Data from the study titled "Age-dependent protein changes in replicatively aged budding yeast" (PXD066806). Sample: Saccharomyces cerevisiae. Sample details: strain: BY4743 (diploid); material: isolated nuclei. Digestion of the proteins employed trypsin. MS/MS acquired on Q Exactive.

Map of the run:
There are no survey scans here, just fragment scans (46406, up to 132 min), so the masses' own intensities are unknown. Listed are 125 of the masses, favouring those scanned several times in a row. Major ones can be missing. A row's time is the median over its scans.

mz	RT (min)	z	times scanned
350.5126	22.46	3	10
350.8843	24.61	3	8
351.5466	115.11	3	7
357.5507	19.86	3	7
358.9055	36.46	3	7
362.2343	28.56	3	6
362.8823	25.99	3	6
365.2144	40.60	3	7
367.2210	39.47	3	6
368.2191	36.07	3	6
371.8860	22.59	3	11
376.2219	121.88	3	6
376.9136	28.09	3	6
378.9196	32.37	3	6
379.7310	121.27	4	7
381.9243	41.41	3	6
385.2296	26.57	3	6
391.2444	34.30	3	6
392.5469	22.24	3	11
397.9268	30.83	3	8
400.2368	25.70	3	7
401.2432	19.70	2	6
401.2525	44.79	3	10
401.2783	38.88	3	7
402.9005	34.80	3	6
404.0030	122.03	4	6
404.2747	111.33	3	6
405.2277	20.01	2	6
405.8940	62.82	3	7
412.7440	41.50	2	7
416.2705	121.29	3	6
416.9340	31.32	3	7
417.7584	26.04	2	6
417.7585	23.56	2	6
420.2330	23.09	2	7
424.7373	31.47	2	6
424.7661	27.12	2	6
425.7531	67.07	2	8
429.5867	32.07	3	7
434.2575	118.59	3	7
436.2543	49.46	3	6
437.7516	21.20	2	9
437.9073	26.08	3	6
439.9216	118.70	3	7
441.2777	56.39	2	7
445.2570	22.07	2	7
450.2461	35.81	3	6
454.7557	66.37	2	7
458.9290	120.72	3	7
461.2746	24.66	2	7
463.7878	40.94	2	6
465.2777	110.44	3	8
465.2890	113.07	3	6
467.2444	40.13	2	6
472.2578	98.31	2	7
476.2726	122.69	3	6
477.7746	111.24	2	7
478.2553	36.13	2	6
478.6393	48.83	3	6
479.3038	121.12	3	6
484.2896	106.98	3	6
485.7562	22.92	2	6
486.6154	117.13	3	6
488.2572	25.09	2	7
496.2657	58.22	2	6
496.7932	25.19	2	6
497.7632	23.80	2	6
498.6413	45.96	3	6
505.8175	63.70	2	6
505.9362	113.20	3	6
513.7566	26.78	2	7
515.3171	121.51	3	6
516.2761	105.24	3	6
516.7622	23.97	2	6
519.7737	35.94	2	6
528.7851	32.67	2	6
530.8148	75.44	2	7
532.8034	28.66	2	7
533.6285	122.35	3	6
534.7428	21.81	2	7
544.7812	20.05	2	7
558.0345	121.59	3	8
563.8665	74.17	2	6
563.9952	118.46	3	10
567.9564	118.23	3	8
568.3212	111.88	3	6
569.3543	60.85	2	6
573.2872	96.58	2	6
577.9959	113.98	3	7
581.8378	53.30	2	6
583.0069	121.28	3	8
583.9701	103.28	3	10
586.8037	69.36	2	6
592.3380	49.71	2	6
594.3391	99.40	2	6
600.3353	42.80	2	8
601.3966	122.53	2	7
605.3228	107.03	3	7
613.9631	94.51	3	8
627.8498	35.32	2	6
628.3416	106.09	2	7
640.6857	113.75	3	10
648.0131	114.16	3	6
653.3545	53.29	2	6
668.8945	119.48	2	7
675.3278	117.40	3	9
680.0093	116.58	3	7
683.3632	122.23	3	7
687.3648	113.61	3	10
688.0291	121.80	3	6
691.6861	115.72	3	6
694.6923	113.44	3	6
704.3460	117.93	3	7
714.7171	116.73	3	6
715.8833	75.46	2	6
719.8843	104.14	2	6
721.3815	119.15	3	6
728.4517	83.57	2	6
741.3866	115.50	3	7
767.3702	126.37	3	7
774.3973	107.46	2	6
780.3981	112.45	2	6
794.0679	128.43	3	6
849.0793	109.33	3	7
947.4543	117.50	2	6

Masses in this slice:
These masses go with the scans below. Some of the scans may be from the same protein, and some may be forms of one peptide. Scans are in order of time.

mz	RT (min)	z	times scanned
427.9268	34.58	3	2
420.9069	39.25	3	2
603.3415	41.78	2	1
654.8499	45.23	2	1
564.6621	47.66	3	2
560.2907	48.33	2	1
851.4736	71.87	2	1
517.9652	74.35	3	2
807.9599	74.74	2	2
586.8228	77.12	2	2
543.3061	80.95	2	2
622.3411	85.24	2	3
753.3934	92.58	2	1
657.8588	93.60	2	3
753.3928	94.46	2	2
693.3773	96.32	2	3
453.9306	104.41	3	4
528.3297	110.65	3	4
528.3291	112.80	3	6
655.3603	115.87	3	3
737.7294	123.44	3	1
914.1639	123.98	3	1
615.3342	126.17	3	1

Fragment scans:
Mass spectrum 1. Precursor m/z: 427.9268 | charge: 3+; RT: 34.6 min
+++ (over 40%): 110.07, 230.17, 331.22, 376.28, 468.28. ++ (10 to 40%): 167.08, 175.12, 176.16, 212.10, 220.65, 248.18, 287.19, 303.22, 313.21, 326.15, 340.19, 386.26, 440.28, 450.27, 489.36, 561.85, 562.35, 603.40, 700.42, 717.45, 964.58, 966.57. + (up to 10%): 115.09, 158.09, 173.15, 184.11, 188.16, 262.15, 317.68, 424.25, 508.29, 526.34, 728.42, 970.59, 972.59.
Top candidate: (tmt)-THPNNIK(tmt) [secure]
Source protein: ATP synthase subunit gamma, mitochondrial (ATP3, P38077)
Ion assignments: y1 at 376.28 | y2 at 489.36 | y3 at 603.40 | y4 at 717.45 | b1 at 331.22 | b2 at 468.28 | b4++ at 340.19 | y4-NH3 at 700.42 | b2-H2O at 450.27 | a1 at 303.22 | a2 at 440.28 | internal PN-CO at 184.11 | internal PN at 212.10 | internal PNN at 326.15 | Imm-H at 110.07 | intact tag at 230.17

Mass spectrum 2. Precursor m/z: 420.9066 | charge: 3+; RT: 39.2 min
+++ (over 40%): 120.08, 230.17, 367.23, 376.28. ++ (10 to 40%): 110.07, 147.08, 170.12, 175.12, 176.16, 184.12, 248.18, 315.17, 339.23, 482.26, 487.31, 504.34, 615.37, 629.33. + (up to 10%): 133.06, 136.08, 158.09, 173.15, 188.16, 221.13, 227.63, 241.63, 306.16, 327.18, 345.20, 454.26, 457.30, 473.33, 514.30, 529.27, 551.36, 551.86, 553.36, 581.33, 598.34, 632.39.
Top candidate: (tmt)-HFDQAGK(tmt) [probable]
Source protein: Large ribosomal subunit protein eL13B (RPL13B, P40212) (or a close relative)
Ion assignments: y1 at 376.28 | y3 at 504.34 | y4 at 632.39 | b1 at 367.23 | b1++ at 184.12 | b2 at 514.30 | b3 at 629.33 | b3++ at 315.17 | y3-NH3 at 487.31 | y4-NH3 at 615.37 | b3-H2O++ at 306.16 | a1 at 339.23 | Imm-H at 110.07 | Imm-F at 120.08 | intact tag at 230.17

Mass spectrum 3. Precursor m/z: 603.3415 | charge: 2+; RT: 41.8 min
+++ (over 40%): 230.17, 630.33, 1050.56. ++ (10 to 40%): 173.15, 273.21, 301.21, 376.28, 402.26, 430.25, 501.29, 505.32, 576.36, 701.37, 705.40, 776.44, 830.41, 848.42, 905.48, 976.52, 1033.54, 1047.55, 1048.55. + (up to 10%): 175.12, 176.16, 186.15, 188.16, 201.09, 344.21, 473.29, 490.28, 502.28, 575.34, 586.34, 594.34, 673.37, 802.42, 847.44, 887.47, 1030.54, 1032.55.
Top candidate: (tmt)-AEAEAEK(tmt) [secure]
Source protein: Large ribosomal subunit protein eL13B (RPL13B, P40212) (or a close relative)
Ion assignments: y1 at 376.28 | y2 at 505.32 | y3 at 576.36 | y4 at 705.40 | y5 at 776.44 | y6 at 905.48 | b1 at 301.21 | b2 at 430.25 | b3 at 501.29 | b4 at 630.33 | b5 at 701.37 | b6 at 830.41 | y6-H2O at 887.47 | a1 at 273.21 | a2 at 402.26 | a3 at 473.29 | a5 at 673.37 | a6 at 802.42 | p-H2O++ at 594.34 | internal EA at 201.09 | intact tag at 230.17

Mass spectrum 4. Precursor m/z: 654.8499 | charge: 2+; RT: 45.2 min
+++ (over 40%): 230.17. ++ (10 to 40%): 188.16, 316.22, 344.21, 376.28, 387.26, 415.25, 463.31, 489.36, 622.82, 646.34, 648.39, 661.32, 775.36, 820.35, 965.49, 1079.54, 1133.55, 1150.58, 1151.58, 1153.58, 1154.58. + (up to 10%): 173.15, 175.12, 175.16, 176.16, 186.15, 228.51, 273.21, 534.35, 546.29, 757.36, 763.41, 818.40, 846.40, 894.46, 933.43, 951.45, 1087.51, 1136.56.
Top candidate: (tmt)-NAMDNASK(tmt) [secure]
Source protein: ATP synthase subunit gamma, mitochondrial (ATP3, P38077)
Ion assignments: y1 at 376.28 | y2 at 463.31 | y3 at 534.35 | y4 at 648.39 | y5 at 763.41 | y6 at 894.46 | y7 at 965.49 | b1 at 344.21 | b2 at 415.25 | b3 at 546.29 | b4 at 661.32 | b5 at 775.36 | b6 at 846.40 | b7 at 933.43 | b5-H2O at 757.36 | a1 at 316.22 | a2 at 387.26 | a6 at 818.40 | p-NH3++ at 646.34 | intact tag at 230.17

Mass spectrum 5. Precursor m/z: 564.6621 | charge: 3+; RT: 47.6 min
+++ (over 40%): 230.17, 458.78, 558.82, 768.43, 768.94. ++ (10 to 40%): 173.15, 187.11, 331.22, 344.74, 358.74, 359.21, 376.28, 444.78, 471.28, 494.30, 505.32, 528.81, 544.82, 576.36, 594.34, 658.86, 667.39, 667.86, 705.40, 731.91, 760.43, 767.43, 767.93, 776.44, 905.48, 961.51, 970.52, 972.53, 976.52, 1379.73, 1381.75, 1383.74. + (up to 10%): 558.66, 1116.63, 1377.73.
Relative to scan 3, this peptide measures about 486.30 Da heavier. Recurring here: scan 3's y1, y2, y3, y4, y5 and y6. Shifted by that mass: scan 3's b4 to 1116.63 (b6 here).
Top candidate: (tmt)-EK(tmt)AEAEAEK(tmt) [secure]
Source protein: Large ribosomal subunit protein eL13B (RPL13B, P40212) (or a close relative)
Ion assignments: y1 at 376.28 | y2 at 505.32 | y3 at 576.36 | y4 at 705.40 | y5 at 776.44 | y6 at 905.48 | y7 at 976.52 | y8++ at 667.39 | b1 at 359.21 | b2++ at 358.74 | b4++ at 458.78 | b5++ at 494.30 | b6 at 1116.63 | b6++ at 558.82 | b7++ at 594.34 | b8++ at 658.86 | a1 at 331.22 | p-H2O+++ at 558.66 | intact tag at 230.17

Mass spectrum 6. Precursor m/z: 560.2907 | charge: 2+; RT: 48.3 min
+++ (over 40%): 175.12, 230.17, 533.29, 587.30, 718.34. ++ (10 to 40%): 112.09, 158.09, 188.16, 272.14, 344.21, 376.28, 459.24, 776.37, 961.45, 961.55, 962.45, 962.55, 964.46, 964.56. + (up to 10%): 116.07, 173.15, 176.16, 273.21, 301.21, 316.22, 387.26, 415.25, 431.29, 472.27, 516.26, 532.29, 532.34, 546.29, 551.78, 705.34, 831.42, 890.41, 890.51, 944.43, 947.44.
Top candidate: (tmt)-NAGDMINR [secure]
Source protein: ATP synthase subunit gamma, mitochondrial (ATP3, P38077)
Ion assignments: y1 at 175.12 | y4 at 533.29 | y6 at 705.34 | y7 at 776.37 | b1 at 344.21 | b2 at 415.25 | b3 at 472.27 | b4 at 587.30 | b5 at 718.34 | b6 at 831.42 | y1-NH3 at 158.09 | y2-NH3 at 272.14 | y4-NH3 at 516.26 | a1 at 316.22 | a2 at 387.26 | p-NH3++ at 551.78 | Imm-R-NH3 at 112.09 | intact tag at 230.17

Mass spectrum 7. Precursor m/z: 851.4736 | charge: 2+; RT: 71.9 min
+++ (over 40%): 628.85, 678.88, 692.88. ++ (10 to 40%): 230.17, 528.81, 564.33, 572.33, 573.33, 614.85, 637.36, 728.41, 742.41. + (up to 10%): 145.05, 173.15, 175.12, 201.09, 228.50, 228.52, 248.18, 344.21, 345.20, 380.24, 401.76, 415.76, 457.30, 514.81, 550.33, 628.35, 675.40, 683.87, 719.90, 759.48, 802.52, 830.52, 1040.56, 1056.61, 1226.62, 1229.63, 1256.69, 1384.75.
Top candidate: (tmt)-DGK(tmt)APEAEQVLS [secure]
Source protein: Large ribosomal subunit protein eL13B (RPL13B, P40212)
Ion assignments: b1 at 345.20 | b3 at 759.48 | b4 at 830.52 | b6 at 1056.61 | b6++ at 528.81 | b7++ at 564.33 | b8 at 1256.69 | b8++ at 628.85 | b9 at 1384.75 | b9++ at 692.88 | b10++ at 742.41 | b9-H2O++ at 683.87 | a4 at 802.52 | internal EA at 201.09 | intact tag at 230.17

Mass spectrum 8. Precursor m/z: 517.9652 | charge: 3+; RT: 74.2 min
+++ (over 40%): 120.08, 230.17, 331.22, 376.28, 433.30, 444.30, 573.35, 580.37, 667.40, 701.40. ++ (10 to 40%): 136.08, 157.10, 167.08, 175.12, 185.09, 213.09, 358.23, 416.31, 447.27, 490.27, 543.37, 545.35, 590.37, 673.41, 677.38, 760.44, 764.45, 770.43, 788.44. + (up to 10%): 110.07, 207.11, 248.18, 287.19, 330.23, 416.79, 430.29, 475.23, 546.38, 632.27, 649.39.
Top candidate: (tmt)-TIEQSPSFGK(tmt) [secure]
Source protein: ATP synthase subunit gamma, mitochondrial (ATP3, P38077)
Ion assignments: y1 at 376.28 | y2 at 433.30 | y3 at 580.37 | y4 at 667.40 | y5 at 764.45 | b1 at 331.22 | b2 at 444.30 | b3 at 573.35 | b4 at 701.40 | b5 at 788.44 | y4-H2O at 649.39 | b5-H2O at 770.43 | a2 at 416.31 | a3 at 545.35 | a4 at 673.41 | a5 at 760.44 | internal SP-CO at 157.10 | internal SP-H2O at 167.08 | internal SP at 185.09 | Imm-F at 120.08 | intact tag at 230.17

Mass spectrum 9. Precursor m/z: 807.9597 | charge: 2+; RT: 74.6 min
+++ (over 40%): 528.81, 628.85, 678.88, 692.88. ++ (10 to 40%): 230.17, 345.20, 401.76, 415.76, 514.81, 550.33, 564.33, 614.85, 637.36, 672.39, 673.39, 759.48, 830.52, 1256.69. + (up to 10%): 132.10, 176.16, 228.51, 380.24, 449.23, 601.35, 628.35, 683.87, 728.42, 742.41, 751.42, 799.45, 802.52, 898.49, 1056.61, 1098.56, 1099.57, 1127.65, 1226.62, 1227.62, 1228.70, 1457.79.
Compared with scan 7, this peptide measures about 87.03 Da lighter. The peaks in common include that scan's b4, b6, b6++, b7++, b8, b8++, b9++ and b10++.
Top candidate: (tmt)-DGK(tmt)APEAEQVL [secure]
Source protein: Large ribosomal subunit protein eL13B (RPL13B, P40212)
Ion assignments: y1 at 132.10 | b1 at 345.20 | b3 at 759.48 | b4 at 830.52 | b6 at 1056.61 | b6++ at 528.81 | b7 at 1127.65 | b7++ at 564.33 | b8 at 1256.69 | b8++ at 628.85 | b9++ at 692.88 | b10++ at 742.41 | b9-H2O++ at 683.87 | a4 at 802.52 | a8 at 1228.70 | p-NH3++ at 799.45 | intact tag at 230.17

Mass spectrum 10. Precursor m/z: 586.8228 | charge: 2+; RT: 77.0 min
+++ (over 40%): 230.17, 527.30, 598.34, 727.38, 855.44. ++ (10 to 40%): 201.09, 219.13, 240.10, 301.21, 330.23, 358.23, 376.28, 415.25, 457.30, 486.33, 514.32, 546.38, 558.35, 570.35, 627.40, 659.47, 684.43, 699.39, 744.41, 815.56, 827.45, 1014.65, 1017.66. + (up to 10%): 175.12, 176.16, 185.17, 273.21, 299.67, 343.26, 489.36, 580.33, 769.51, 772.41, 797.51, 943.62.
Compared with scan 7, this peptide measures about 529.30 Da lighter. Moved by the same mass: scan 7's b4 to 301.21 (b1 here), b6 to 527.30 (b3 here), b8 to 727.38 (b5 here), b9 to 855.44 (b6 here).
Top candidate: (tmt)-APEAEQVLS [secure]
Source protein: Large ribosomal subunit protein eL13B (RPL13B, P40212) (or a close relative)
Ion assignments: y2 at 219.13 | b1 at 301.21 | b3 at 527.30 | b4 at 598.34 | b5 at 727.38 | b6 at 855.44 | b4-H2O at 580.33 | a1 at 273.21 | a4 at 570.35 | a5 at 699.39 | a6 at 827.45 | internal EA at 201.09 | intact tag at 230.17

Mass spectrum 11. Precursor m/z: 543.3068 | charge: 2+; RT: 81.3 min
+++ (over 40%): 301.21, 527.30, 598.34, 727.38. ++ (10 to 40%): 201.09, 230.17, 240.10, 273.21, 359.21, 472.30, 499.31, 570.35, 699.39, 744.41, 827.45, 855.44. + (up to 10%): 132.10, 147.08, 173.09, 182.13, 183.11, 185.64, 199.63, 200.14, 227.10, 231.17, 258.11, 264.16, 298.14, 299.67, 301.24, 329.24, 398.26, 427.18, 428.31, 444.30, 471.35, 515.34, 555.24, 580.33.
Compared with scan 10, the neutral mass is about 87.03 Da lighter. Shared peaks include scan 10's b1, b3, b4, b5 and b6. Moved by the same mass: scan 10's y2 to 132.10 (y1 here).
Top candidate: (tmt)-APEAEQVL [secure]
Source protein: Large ribosomal subunit protein eL13B (RPL13B, P40212) (or a close relative)
Ion assignments: y1 at 132.10 | y2 at 231.17 | b1 at 301.21 | b2 at 398.26 | b3 at 527.30 | b4 at 598.34 | b5 at 727.38 | b6 at 855.44 | b4-H2O at 580.33 | a1 at 273.21 | a3 at 499.31 | a4 at 570.35 | a5 at 699.39 | a6 at 827.45 | internal EA-CO at 173.09 | internal EA at 201.09 | internal PE at 227.10 | internal EQ-H2O at 240.10 | internal EQ at 258.11 | internal PEA at 298.14 | internal PEAE at 427.18 | internal PEAEQ at 555.24 | intact tag at 230.17

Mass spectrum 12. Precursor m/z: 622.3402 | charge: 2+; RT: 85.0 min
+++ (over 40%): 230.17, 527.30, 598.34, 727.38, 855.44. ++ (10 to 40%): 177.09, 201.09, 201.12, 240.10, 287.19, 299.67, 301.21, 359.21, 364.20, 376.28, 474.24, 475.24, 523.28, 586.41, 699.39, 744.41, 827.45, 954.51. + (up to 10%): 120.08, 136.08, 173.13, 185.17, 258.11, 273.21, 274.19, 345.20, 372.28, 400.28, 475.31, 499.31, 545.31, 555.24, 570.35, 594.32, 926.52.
Relative to scan 10, the neutral mass is about 71.03 Da heavier. Shared peaks include scan 10's b1, b3, b4, b5 and b6.
Top candidate: (tmt)-APEAEQVLSA [secure]
Source protein: Large ribosomal subunit protein eL13B (RPL13B, P40212) (or a close relative)
Ion assignments: y2 at 177.09 | b1 at 301.21 | b3 at 527.30 | b4 at 598.34 | b5 at 727.38 | b6 at 855.44 | b7 at 954.51 | a1 at 273.21 | a3 at 499.31 | a4 at 570.35 | a5 at 699.39 | a6 at 827.45 | a7 at 926.52 | internal LS-CO at 173.13 | internal EA at 201.09 | internal LS at 201.12 | internal EQ-H2O at 240.10 | internal EQ at 258.11 | internal PEAEQ at 555.24 | intact tag at 230.17

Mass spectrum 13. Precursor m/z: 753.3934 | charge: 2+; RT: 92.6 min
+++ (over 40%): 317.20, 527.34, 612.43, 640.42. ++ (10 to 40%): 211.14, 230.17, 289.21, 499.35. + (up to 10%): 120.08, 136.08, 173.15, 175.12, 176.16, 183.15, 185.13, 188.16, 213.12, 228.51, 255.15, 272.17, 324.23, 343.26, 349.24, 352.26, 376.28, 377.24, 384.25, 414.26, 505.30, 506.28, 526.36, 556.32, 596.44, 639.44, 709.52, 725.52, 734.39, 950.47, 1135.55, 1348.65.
Top candidate: (tmt)-FEIDTDANVPR [probable]
Source protein: ATP synthase subunit gamma, mitochondrial (ATP3, P38077)
Ion assignments: y1 at 175.12 | y2 at 272.17 | y5 at 556.32 | b1 at 377.24 | b2 at 506.28 | b4 at 734.39 | b6 at 950.47 | b8 at 1135.55 | y2-NH3 at 255.15 | a1 at 349.24 | Imm-F at 120.08 | intact tag at 230.17

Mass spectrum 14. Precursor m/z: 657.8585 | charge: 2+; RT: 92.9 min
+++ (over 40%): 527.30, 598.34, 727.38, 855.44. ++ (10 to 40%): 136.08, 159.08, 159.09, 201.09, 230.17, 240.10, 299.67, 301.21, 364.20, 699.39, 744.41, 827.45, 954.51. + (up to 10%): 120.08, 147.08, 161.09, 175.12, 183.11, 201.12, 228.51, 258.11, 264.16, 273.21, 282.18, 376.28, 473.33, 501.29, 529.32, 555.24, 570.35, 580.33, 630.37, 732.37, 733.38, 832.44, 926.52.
Compared with scan 12, this peptide measures about 71.04 Da heavier. Shared peaks include scan 12's b1, b3, b4, b5, b6 and b7.
Top candidate: (tmt)-APEAEQVLSAA [secure]
Source protein: Large ribosomal subunit protein eL13B (RPL13B, P40212) (or a close relative)
Ion assignments: y2 at 161.09 | b1 at 301.21 | b3 at 527.30 | b4 at 598.34 | b5 at 727.38 | b6 at 855.44 | b7 at 954.51 | b4-H2O at 580.33 | a1 at 273.21 | a4 at 570.35 | a5 at 699.39 | a6 at 827.45 | a7 at 926.52 | internal SA at 159.08 | internal LS-H2O at 183.11 | internal EA at 201.09 | internal LS at 201.12 | internal EQ-H2O at 240.10 | internal EQ at 258.11 | internal PEAEQ at 555.24 | intact tag at 230.17

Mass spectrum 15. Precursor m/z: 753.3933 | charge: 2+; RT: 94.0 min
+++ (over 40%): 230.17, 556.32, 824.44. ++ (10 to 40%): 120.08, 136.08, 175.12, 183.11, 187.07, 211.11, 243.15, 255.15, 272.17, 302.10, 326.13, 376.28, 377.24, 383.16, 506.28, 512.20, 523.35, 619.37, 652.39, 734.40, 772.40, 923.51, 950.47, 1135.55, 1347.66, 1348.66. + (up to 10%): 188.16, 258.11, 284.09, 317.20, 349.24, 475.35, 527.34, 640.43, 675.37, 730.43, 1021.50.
Same precursor as scan 13. Shared peaks include scan 13's b1, b2, b4, b6, b8, y1, y2 and y5.
Top candidate: (tmt)-FEIDTDANVPR [secure]
Source protein: ATP synthase subunit gamma, mitochondrial (ATP3, P38077)
Ion assignments: y1 at 175.12 | y2 at 272.17 | y5 at 556.32 | y7 at 772.40 | b1 at 377.24 | b2 at 506.28 | b3 at 619.37 | b4 at 734.40 | b6 at 950.47 | b7 at 1021.50 | b8 at 1135.55 | y2-NH3 at 255.15 | a1 at 349.24 | Imm-F at 120.08 | intact tag at 230.17

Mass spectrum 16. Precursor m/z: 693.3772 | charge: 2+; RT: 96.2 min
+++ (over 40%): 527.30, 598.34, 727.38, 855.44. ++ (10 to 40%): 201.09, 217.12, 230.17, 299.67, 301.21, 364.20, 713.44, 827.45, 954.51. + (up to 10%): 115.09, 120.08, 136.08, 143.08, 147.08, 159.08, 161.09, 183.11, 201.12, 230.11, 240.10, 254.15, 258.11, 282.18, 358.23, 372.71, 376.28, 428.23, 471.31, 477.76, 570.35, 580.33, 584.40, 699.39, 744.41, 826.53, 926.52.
Against scan 14, the neutral mass is about 71.04 Da heavier. The peaks in common include that scan's b1, b3, b4, b5, b6, b7 and y2.
Top candidate: (tmt)-APEAEQVLSAAA [secure]
Source protein: Large ribosomal subunit protein eL13B (RPL13B, P40212) (or a close relative)
Ion assignments: y2 at 161.09 | b1 at 301.21 | b3 at 527.30 | b4 at 598.34 | b5 at 727.38 | b6 at 855.44 | b7 at 954.51 | y2-H2O at 143.08 | b4-H2O at 580.33 | a4 at 570.35 | a5 at 699.39 | a6 at 827.45 | a7 at 926.52 | internal SA at 159.08 | internal LS-H2O at 183.11 | internal EA at 201.09 | internal LS at 201.12 | internal SAA at 230.11 | internal EQ-H2O at 240.10 | internal EQ at 258.11 | intact tag at 230.17

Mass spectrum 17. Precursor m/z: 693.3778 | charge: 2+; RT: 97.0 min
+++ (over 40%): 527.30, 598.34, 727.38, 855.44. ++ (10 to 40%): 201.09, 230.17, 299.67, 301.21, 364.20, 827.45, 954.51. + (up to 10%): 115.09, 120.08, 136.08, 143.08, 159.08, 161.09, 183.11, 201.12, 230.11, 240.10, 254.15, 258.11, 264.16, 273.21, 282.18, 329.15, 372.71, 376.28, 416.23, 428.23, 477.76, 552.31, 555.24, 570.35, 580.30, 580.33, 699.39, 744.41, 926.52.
Same precursor as scan 16. The peaks in common include that scan's b1, b3, b4, b5, b6, b7 and y2.
Top candidate: (tmt)-APEAEQVLSAAA [secure]
Source protein: Large ribosomal subunit protein eL13B (RPL13B, P40212) (or a close relative)
Ion assignments: y2 at 161.09 | b1 at 301.21 | b3 at 527.30 | b4 at 598.34 | b5 at 727.38 | b6 at 855.44 | b7 at 954.51 | y2-H2O at 143.08 | b4-H2O at 580.33 | a1 at 273.21 | a4 at 570.35 | a5 at 699.39 | a6 at 827.45 | a7 at 926.52 | internal SA at 159.08 | internal LS-H2O at 183.11 | internal EA at 201.09 | internal LS at 201.12 | internal SAA at 230.11 | internal EQ-H2O at 240.10 | internal EQ at 258.11 | internal AEQ at 329.15 | internal PEAEQ at 555.24 | intact tag at 230.17

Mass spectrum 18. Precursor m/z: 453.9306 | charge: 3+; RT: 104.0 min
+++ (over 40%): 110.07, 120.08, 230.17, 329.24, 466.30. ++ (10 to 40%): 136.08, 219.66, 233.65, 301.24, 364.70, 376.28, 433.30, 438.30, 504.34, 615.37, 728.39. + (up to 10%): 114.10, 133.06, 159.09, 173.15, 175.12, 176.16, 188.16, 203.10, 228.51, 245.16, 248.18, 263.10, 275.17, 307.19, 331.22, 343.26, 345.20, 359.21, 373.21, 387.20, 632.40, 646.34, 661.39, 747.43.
Against scan 2, this peptide measures about 99.07 Da heavier. Recurring here: scan 2's y1, y3 and y4. Moved by the same mass, divided by the ion's charge: scan 2's b1 to 466.30 (b2 here), b1++ to 233.65 (b2++ here), b3 to 728.39 (b4 here), b3++ to 364.70 (b4++ here).
Top candidate: (tmt)-VHFDQAGK(tmt) [secure]
Source protein: Large ribosomal subunit protein eL13B (RPL13B, P40212) (or a close relative)
Ion assignments: y1 at 376.28 | y2 at 433.30 | y3 at 504.34 | y4 at 632.40 | y5 at 747.43 | b1 at 329.24 | b2 at 466.30 | b2++ at 233.65 | b3++ at 307.19 | b4 at 728.39 | b4++ at 364.70 | y4-NH3 at 615.37 | a1 at 301.24 | a2 at 438.30 | internal FD at 263.10 | Imm-H at 110.07 | Imm-F at 120.08 | intact tag at 230.17

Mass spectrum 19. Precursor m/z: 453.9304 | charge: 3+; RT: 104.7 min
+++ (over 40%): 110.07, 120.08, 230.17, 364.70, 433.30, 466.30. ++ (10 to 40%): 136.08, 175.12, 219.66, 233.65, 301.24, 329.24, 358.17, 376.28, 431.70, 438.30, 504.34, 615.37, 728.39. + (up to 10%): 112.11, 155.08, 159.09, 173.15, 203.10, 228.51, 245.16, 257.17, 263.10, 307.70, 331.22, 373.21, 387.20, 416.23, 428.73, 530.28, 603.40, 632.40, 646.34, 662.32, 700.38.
The same precursor as scan 18. Shared peaks include that scan's b2, b2++, b4, b4++, y1, y2, y3 and y4.
Top candidate: (tmt)-VHFDQAGK(tmt) [secure]
Source protein: Large ribosomal subunit protein eL13B (RPL13B, P40212) (or a close relative)
Ion assignments: y1 at 376.28 | y2 at 433.30 | y3 at 504.34 | y4 at 632.40 | b1 at 329.24 | b2 at 466.30 | b2++ at 233.65 | b4 at 728.39 | b4++ at 364.70 | b5++ at 428.73 | y4-NH3 at 615.37 | a1 at 301.24 | a2 at 438.30 | internal FD at 263.10 | Imm-H at 110.07 | Imm-F at 120.08 | intact tag at 230.17

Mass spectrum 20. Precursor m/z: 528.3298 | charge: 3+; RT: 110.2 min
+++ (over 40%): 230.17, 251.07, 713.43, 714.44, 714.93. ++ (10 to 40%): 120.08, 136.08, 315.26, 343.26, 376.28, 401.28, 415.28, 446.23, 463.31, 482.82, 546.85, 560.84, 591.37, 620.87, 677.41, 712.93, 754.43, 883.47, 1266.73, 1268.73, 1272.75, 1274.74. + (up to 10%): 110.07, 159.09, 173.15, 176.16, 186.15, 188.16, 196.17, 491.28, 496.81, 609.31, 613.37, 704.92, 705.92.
Top candidate: (tmt)-LK(tmt)EYQSK(tmt) [secure]
Source protein: Large ribosomal subunit protein eL13B (RPL13B, P40212) (or a close relative)
Ion assignments: y1 at 376.28 | y2 at 463.31 | y3 at 591.37 | y4 at 754.43 | y5 at 883.47 | y6++ at 620.87 | b1 at 343.26 | b3++ at 415.28 | b4++ at 496.81 | b5++ at 560.84 | a1 at 315.26 | Imm-Y at 136.08 | intact tag at 230.17

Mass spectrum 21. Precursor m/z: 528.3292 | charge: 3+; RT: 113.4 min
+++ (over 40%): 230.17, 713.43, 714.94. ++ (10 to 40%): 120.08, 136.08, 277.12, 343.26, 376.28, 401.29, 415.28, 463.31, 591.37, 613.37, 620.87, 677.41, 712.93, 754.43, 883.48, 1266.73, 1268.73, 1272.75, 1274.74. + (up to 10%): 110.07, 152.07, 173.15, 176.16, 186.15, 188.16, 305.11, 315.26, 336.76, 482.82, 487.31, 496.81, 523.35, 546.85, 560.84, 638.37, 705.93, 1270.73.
Same precursor as scan 20, but 3 min later. Shared peaks include scan 20's b4++, b5++, y1, y2, y3, y4, y5 and y6++.
Top candidate: (tmt)-LK(tmt)EYQSK(tmt) [secure]
Source protein: Large ribosomal subunit protein eL13B (RPL13B, P40212) (or a close relative)
Ion assignments: y1 at 376.28 | y2 at 463.31 | y3 at 591.37 | y4 at 754.43 | y5 at 883.48 | y6++ at 620.87 | b1 at 343.26 | b3++ at 415.28 | b4++ at 496.81 | b5++ at 560.84 | a1 at 315.26 | Imm-Y at 136.08 | intact tag at 230.17

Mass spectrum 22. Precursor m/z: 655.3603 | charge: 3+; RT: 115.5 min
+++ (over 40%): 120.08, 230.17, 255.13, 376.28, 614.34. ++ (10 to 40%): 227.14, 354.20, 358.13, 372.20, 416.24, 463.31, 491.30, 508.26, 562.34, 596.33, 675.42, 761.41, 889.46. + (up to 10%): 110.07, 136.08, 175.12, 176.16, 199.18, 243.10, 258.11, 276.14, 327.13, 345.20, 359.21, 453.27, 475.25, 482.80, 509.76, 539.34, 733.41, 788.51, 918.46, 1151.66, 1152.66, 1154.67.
Top candidate: (tmt)-DAPTFQESALIADK(tmt) [secure]
Source protein: ATP synthase subunit gamma, mitochondrial (ATP3, P38077)
Ion assignments: y1 at 376.28 | y2 at 491.30 | y3 at 562.34 | y4 at 675.42 | y5 at 788.51 | b1 at 345.20 | b2 at 416.24 | b4 at 614.34 | b5 at 761.41 | b6 at 889.46 | b4-H2O at 596.33 | a5 at 733.41 | internal QE at 258.11 | internal FQ at 276.14 | Imm-F at 120.08 | intact tag at 230.17

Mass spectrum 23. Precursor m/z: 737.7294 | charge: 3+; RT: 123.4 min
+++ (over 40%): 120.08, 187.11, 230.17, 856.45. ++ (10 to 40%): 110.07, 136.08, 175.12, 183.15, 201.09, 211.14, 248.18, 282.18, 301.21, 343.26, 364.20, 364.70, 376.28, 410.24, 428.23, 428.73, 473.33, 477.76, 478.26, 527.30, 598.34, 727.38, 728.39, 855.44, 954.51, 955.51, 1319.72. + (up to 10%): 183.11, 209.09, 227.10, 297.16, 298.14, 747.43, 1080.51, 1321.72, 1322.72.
Against scan 17, this peptide measures about 825.43 Da heavier. The peaks in common include that scan's b1, b3, b4, b5, b6 and b7.
Top candidate: (tmt)-APEAEQVLSAAATFPIAQPA [probable]
Source protein: Large ribosomal subunit protein eL13B (RPL13B, P40212) (or a close relative)
Ion assignments: y2 at 187.11 | b1 at 301.21 | b3 at 527.30 | b4 at 598.34 | b5 at 727.38 | b6 at 855.44 | b7 at 954.51 | y3-H2O at 297.16 | y3-NH3 at 298.14 | internal PIA at 282.18 | internal PIAQ at 410.24 | Imm-F at 120.08 | intact tag at 230.17

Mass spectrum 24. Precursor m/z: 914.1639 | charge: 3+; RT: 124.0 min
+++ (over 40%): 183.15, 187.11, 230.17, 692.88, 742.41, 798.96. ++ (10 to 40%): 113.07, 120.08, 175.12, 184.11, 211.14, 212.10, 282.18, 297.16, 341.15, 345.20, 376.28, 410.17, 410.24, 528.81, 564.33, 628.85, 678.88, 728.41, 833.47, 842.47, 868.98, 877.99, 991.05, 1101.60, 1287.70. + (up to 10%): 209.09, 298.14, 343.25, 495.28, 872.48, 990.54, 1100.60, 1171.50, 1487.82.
Relative to scan 7, this peptide measures about 1038.54 Da heavier. Shared peaks include that scan's b1, b6++, b7++, b8++, b9++ and b10++.
Top candidate: (tmt)-DGK(tmt)APEAEQVLSAAATFPIAQPA [probable]
Source protein: Large ribosomal subunit protein eL13B (RPL13B, P40212)
Ion assignments: y2 at 187.11 | b1 at 345.20 | b6++ at 528.81 | b7++ at 564.33 | b8++ at 628.85 | b9++ at 692.88 | b10++ at 742.41 | b11++ at 798.96 | b12++ at 842.47 | b13++ at 877.99 | y3-H2O at 297.16 | y3-NH3 at 298.14 | b12-H2O++ at 833.47 | b13-H2O++ at 868.98 | b16-H2O++ at 990.54 | b16-NH3++ at 991.05 | internal PI-CO at 183.15 | internal PI at 211.14 | internal PIA at 282.18 | internal PIAQ at 410.24 | Imm-F at 120.08 | intact tag at 230.17

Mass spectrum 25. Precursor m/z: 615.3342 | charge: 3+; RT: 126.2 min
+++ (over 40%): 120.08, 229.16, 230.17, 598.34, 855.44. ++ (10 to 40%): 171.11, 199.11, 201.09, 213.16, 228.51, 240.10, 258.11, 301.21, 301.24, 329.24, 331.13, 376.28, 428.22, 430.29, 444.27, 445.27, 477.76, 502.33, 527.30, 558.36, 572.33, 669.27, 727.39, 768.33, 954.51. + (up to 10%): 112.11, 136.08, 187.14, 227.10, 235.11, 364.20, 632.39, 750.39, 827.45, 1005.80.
Relative to scan 23, this peptide measures about 367.19 Da lighter. Recurring here: scan 23's b1, b3, b4, b5, b6 and b7.
Top candidate: (tmt)-APEAEQVLSAAATFPI [probable]
Source protein: Large ribosomal subunit protein eL13B (RPL13B, P40212) (or a close relative)
Ion assignments: y2 at 229.16 | b1 at 301.21 | b3 at 527.30 | b4 at 598.34 | b5 at 727.39 | b6 at 855.44 | b7 at 954.51 | a6 at 827.45 | internal PE-CO at 199.11 | internal EA at 201.09 | internal VL at 213.16 | internal PE at 227.10 | internal EQ-H2O at 240.10 | internal EQ at 258.11 | Imm-F at 120.08 | intact tag at 230.17

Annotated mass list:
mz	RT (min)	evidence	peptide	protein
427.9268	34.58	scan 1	(tmt)-THPNNIK(tmt)	ATP3
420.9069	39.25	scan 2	(tmt)-HFDQAGK(tmt)	RPL13B (or a close relative)
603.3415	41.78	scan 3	(tmt)-AEAEAEK(tmt)	RPL13B (or a close relative)
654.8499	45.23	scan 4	(tmt)-NAMDNASK(tmt)	ATP3
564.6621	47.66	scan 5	(tmt)-EK(tmt)AEAEAEK(tmt)	RPL13B (or a close relative)
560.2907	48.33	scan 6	(tmt)-NAGDMINR	ATP3
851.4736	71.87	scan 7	(tmt)-DGK(tmt)APEAEQVLS	RPL13B
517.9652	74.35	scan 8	(tmt)-TIEQSPSFGK(tmt)	ATP3
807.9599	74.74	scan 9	(tmt)-DGK(tmt)APEAEQVL	RPL13B
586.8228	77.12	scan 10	(tmt)-APEAEQVLS	RPL13B (or a close relative)
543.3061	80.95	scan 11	(tmt)-APEAEQVL	RPL13B (or a close relative)
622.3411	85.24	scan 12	(tmt)-APEAEQVLSA	RPL13B (or a close relative)
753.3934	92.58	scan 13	(tmt)-FEIDTDANVPR	ATP3
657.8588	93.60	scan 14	(tmt)-APEAEQVLSAA	RPL13B (or a close relative)
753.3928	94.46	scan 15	(tmt)-FEIDTDANVPR	ATP3
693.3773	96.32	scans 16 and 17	(tmt)-APEAEQVLSAAA	RPL13B (or a close relative)
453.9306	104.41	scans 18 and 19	(tmt)-VHFDQAGK(tmt)	RPL13B (or a close relative)
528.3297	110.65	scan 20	(tmt)-LK(tmt)EYQSK(tmt)	RPL13B (or a close relative)
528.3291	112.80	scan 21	(tmt)-LK(tmt)EYQSK(tmt)	RPL13B (or a close relative)
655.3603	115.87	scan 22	(tmt)-DAPTFQESALIADK(tmt)	ATP3
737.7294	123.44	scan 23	(tmt)-APEAEQVLSAAATFPIAQPA	RPL13B (or a close relative)
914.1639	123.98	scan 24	(tmt)-DGK(tmt)APEAEQVLSAAATFPIAQPA	RPL13B
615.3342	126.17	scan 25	(tmt)-APEAEQVLSAAATFPI	RPL13B (or a close relative)

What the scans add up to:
- Scans 1, 4, 6, 8, 13, 15 and 22: 6 peptides of ATP synthase subunit gamma, mitochondrial (ATP3, P38077). These scans cover residues 154-160, 169-182, 220-240 and 268-283 of its 311 residues.
- Scans 2, 3, 5, 7, 9, 10, 11, 12, 14, 16, 17, 18, 19, 20, 21, 23, 24 and 25: 15 peptides of Large ribosomal subunit protein eL13B (RPL13B, P40212). These scans cover residues 24-31, 116-122, 129-151 and 189-197 of its 199 residues. 12 of the peptides could also come from a close relative.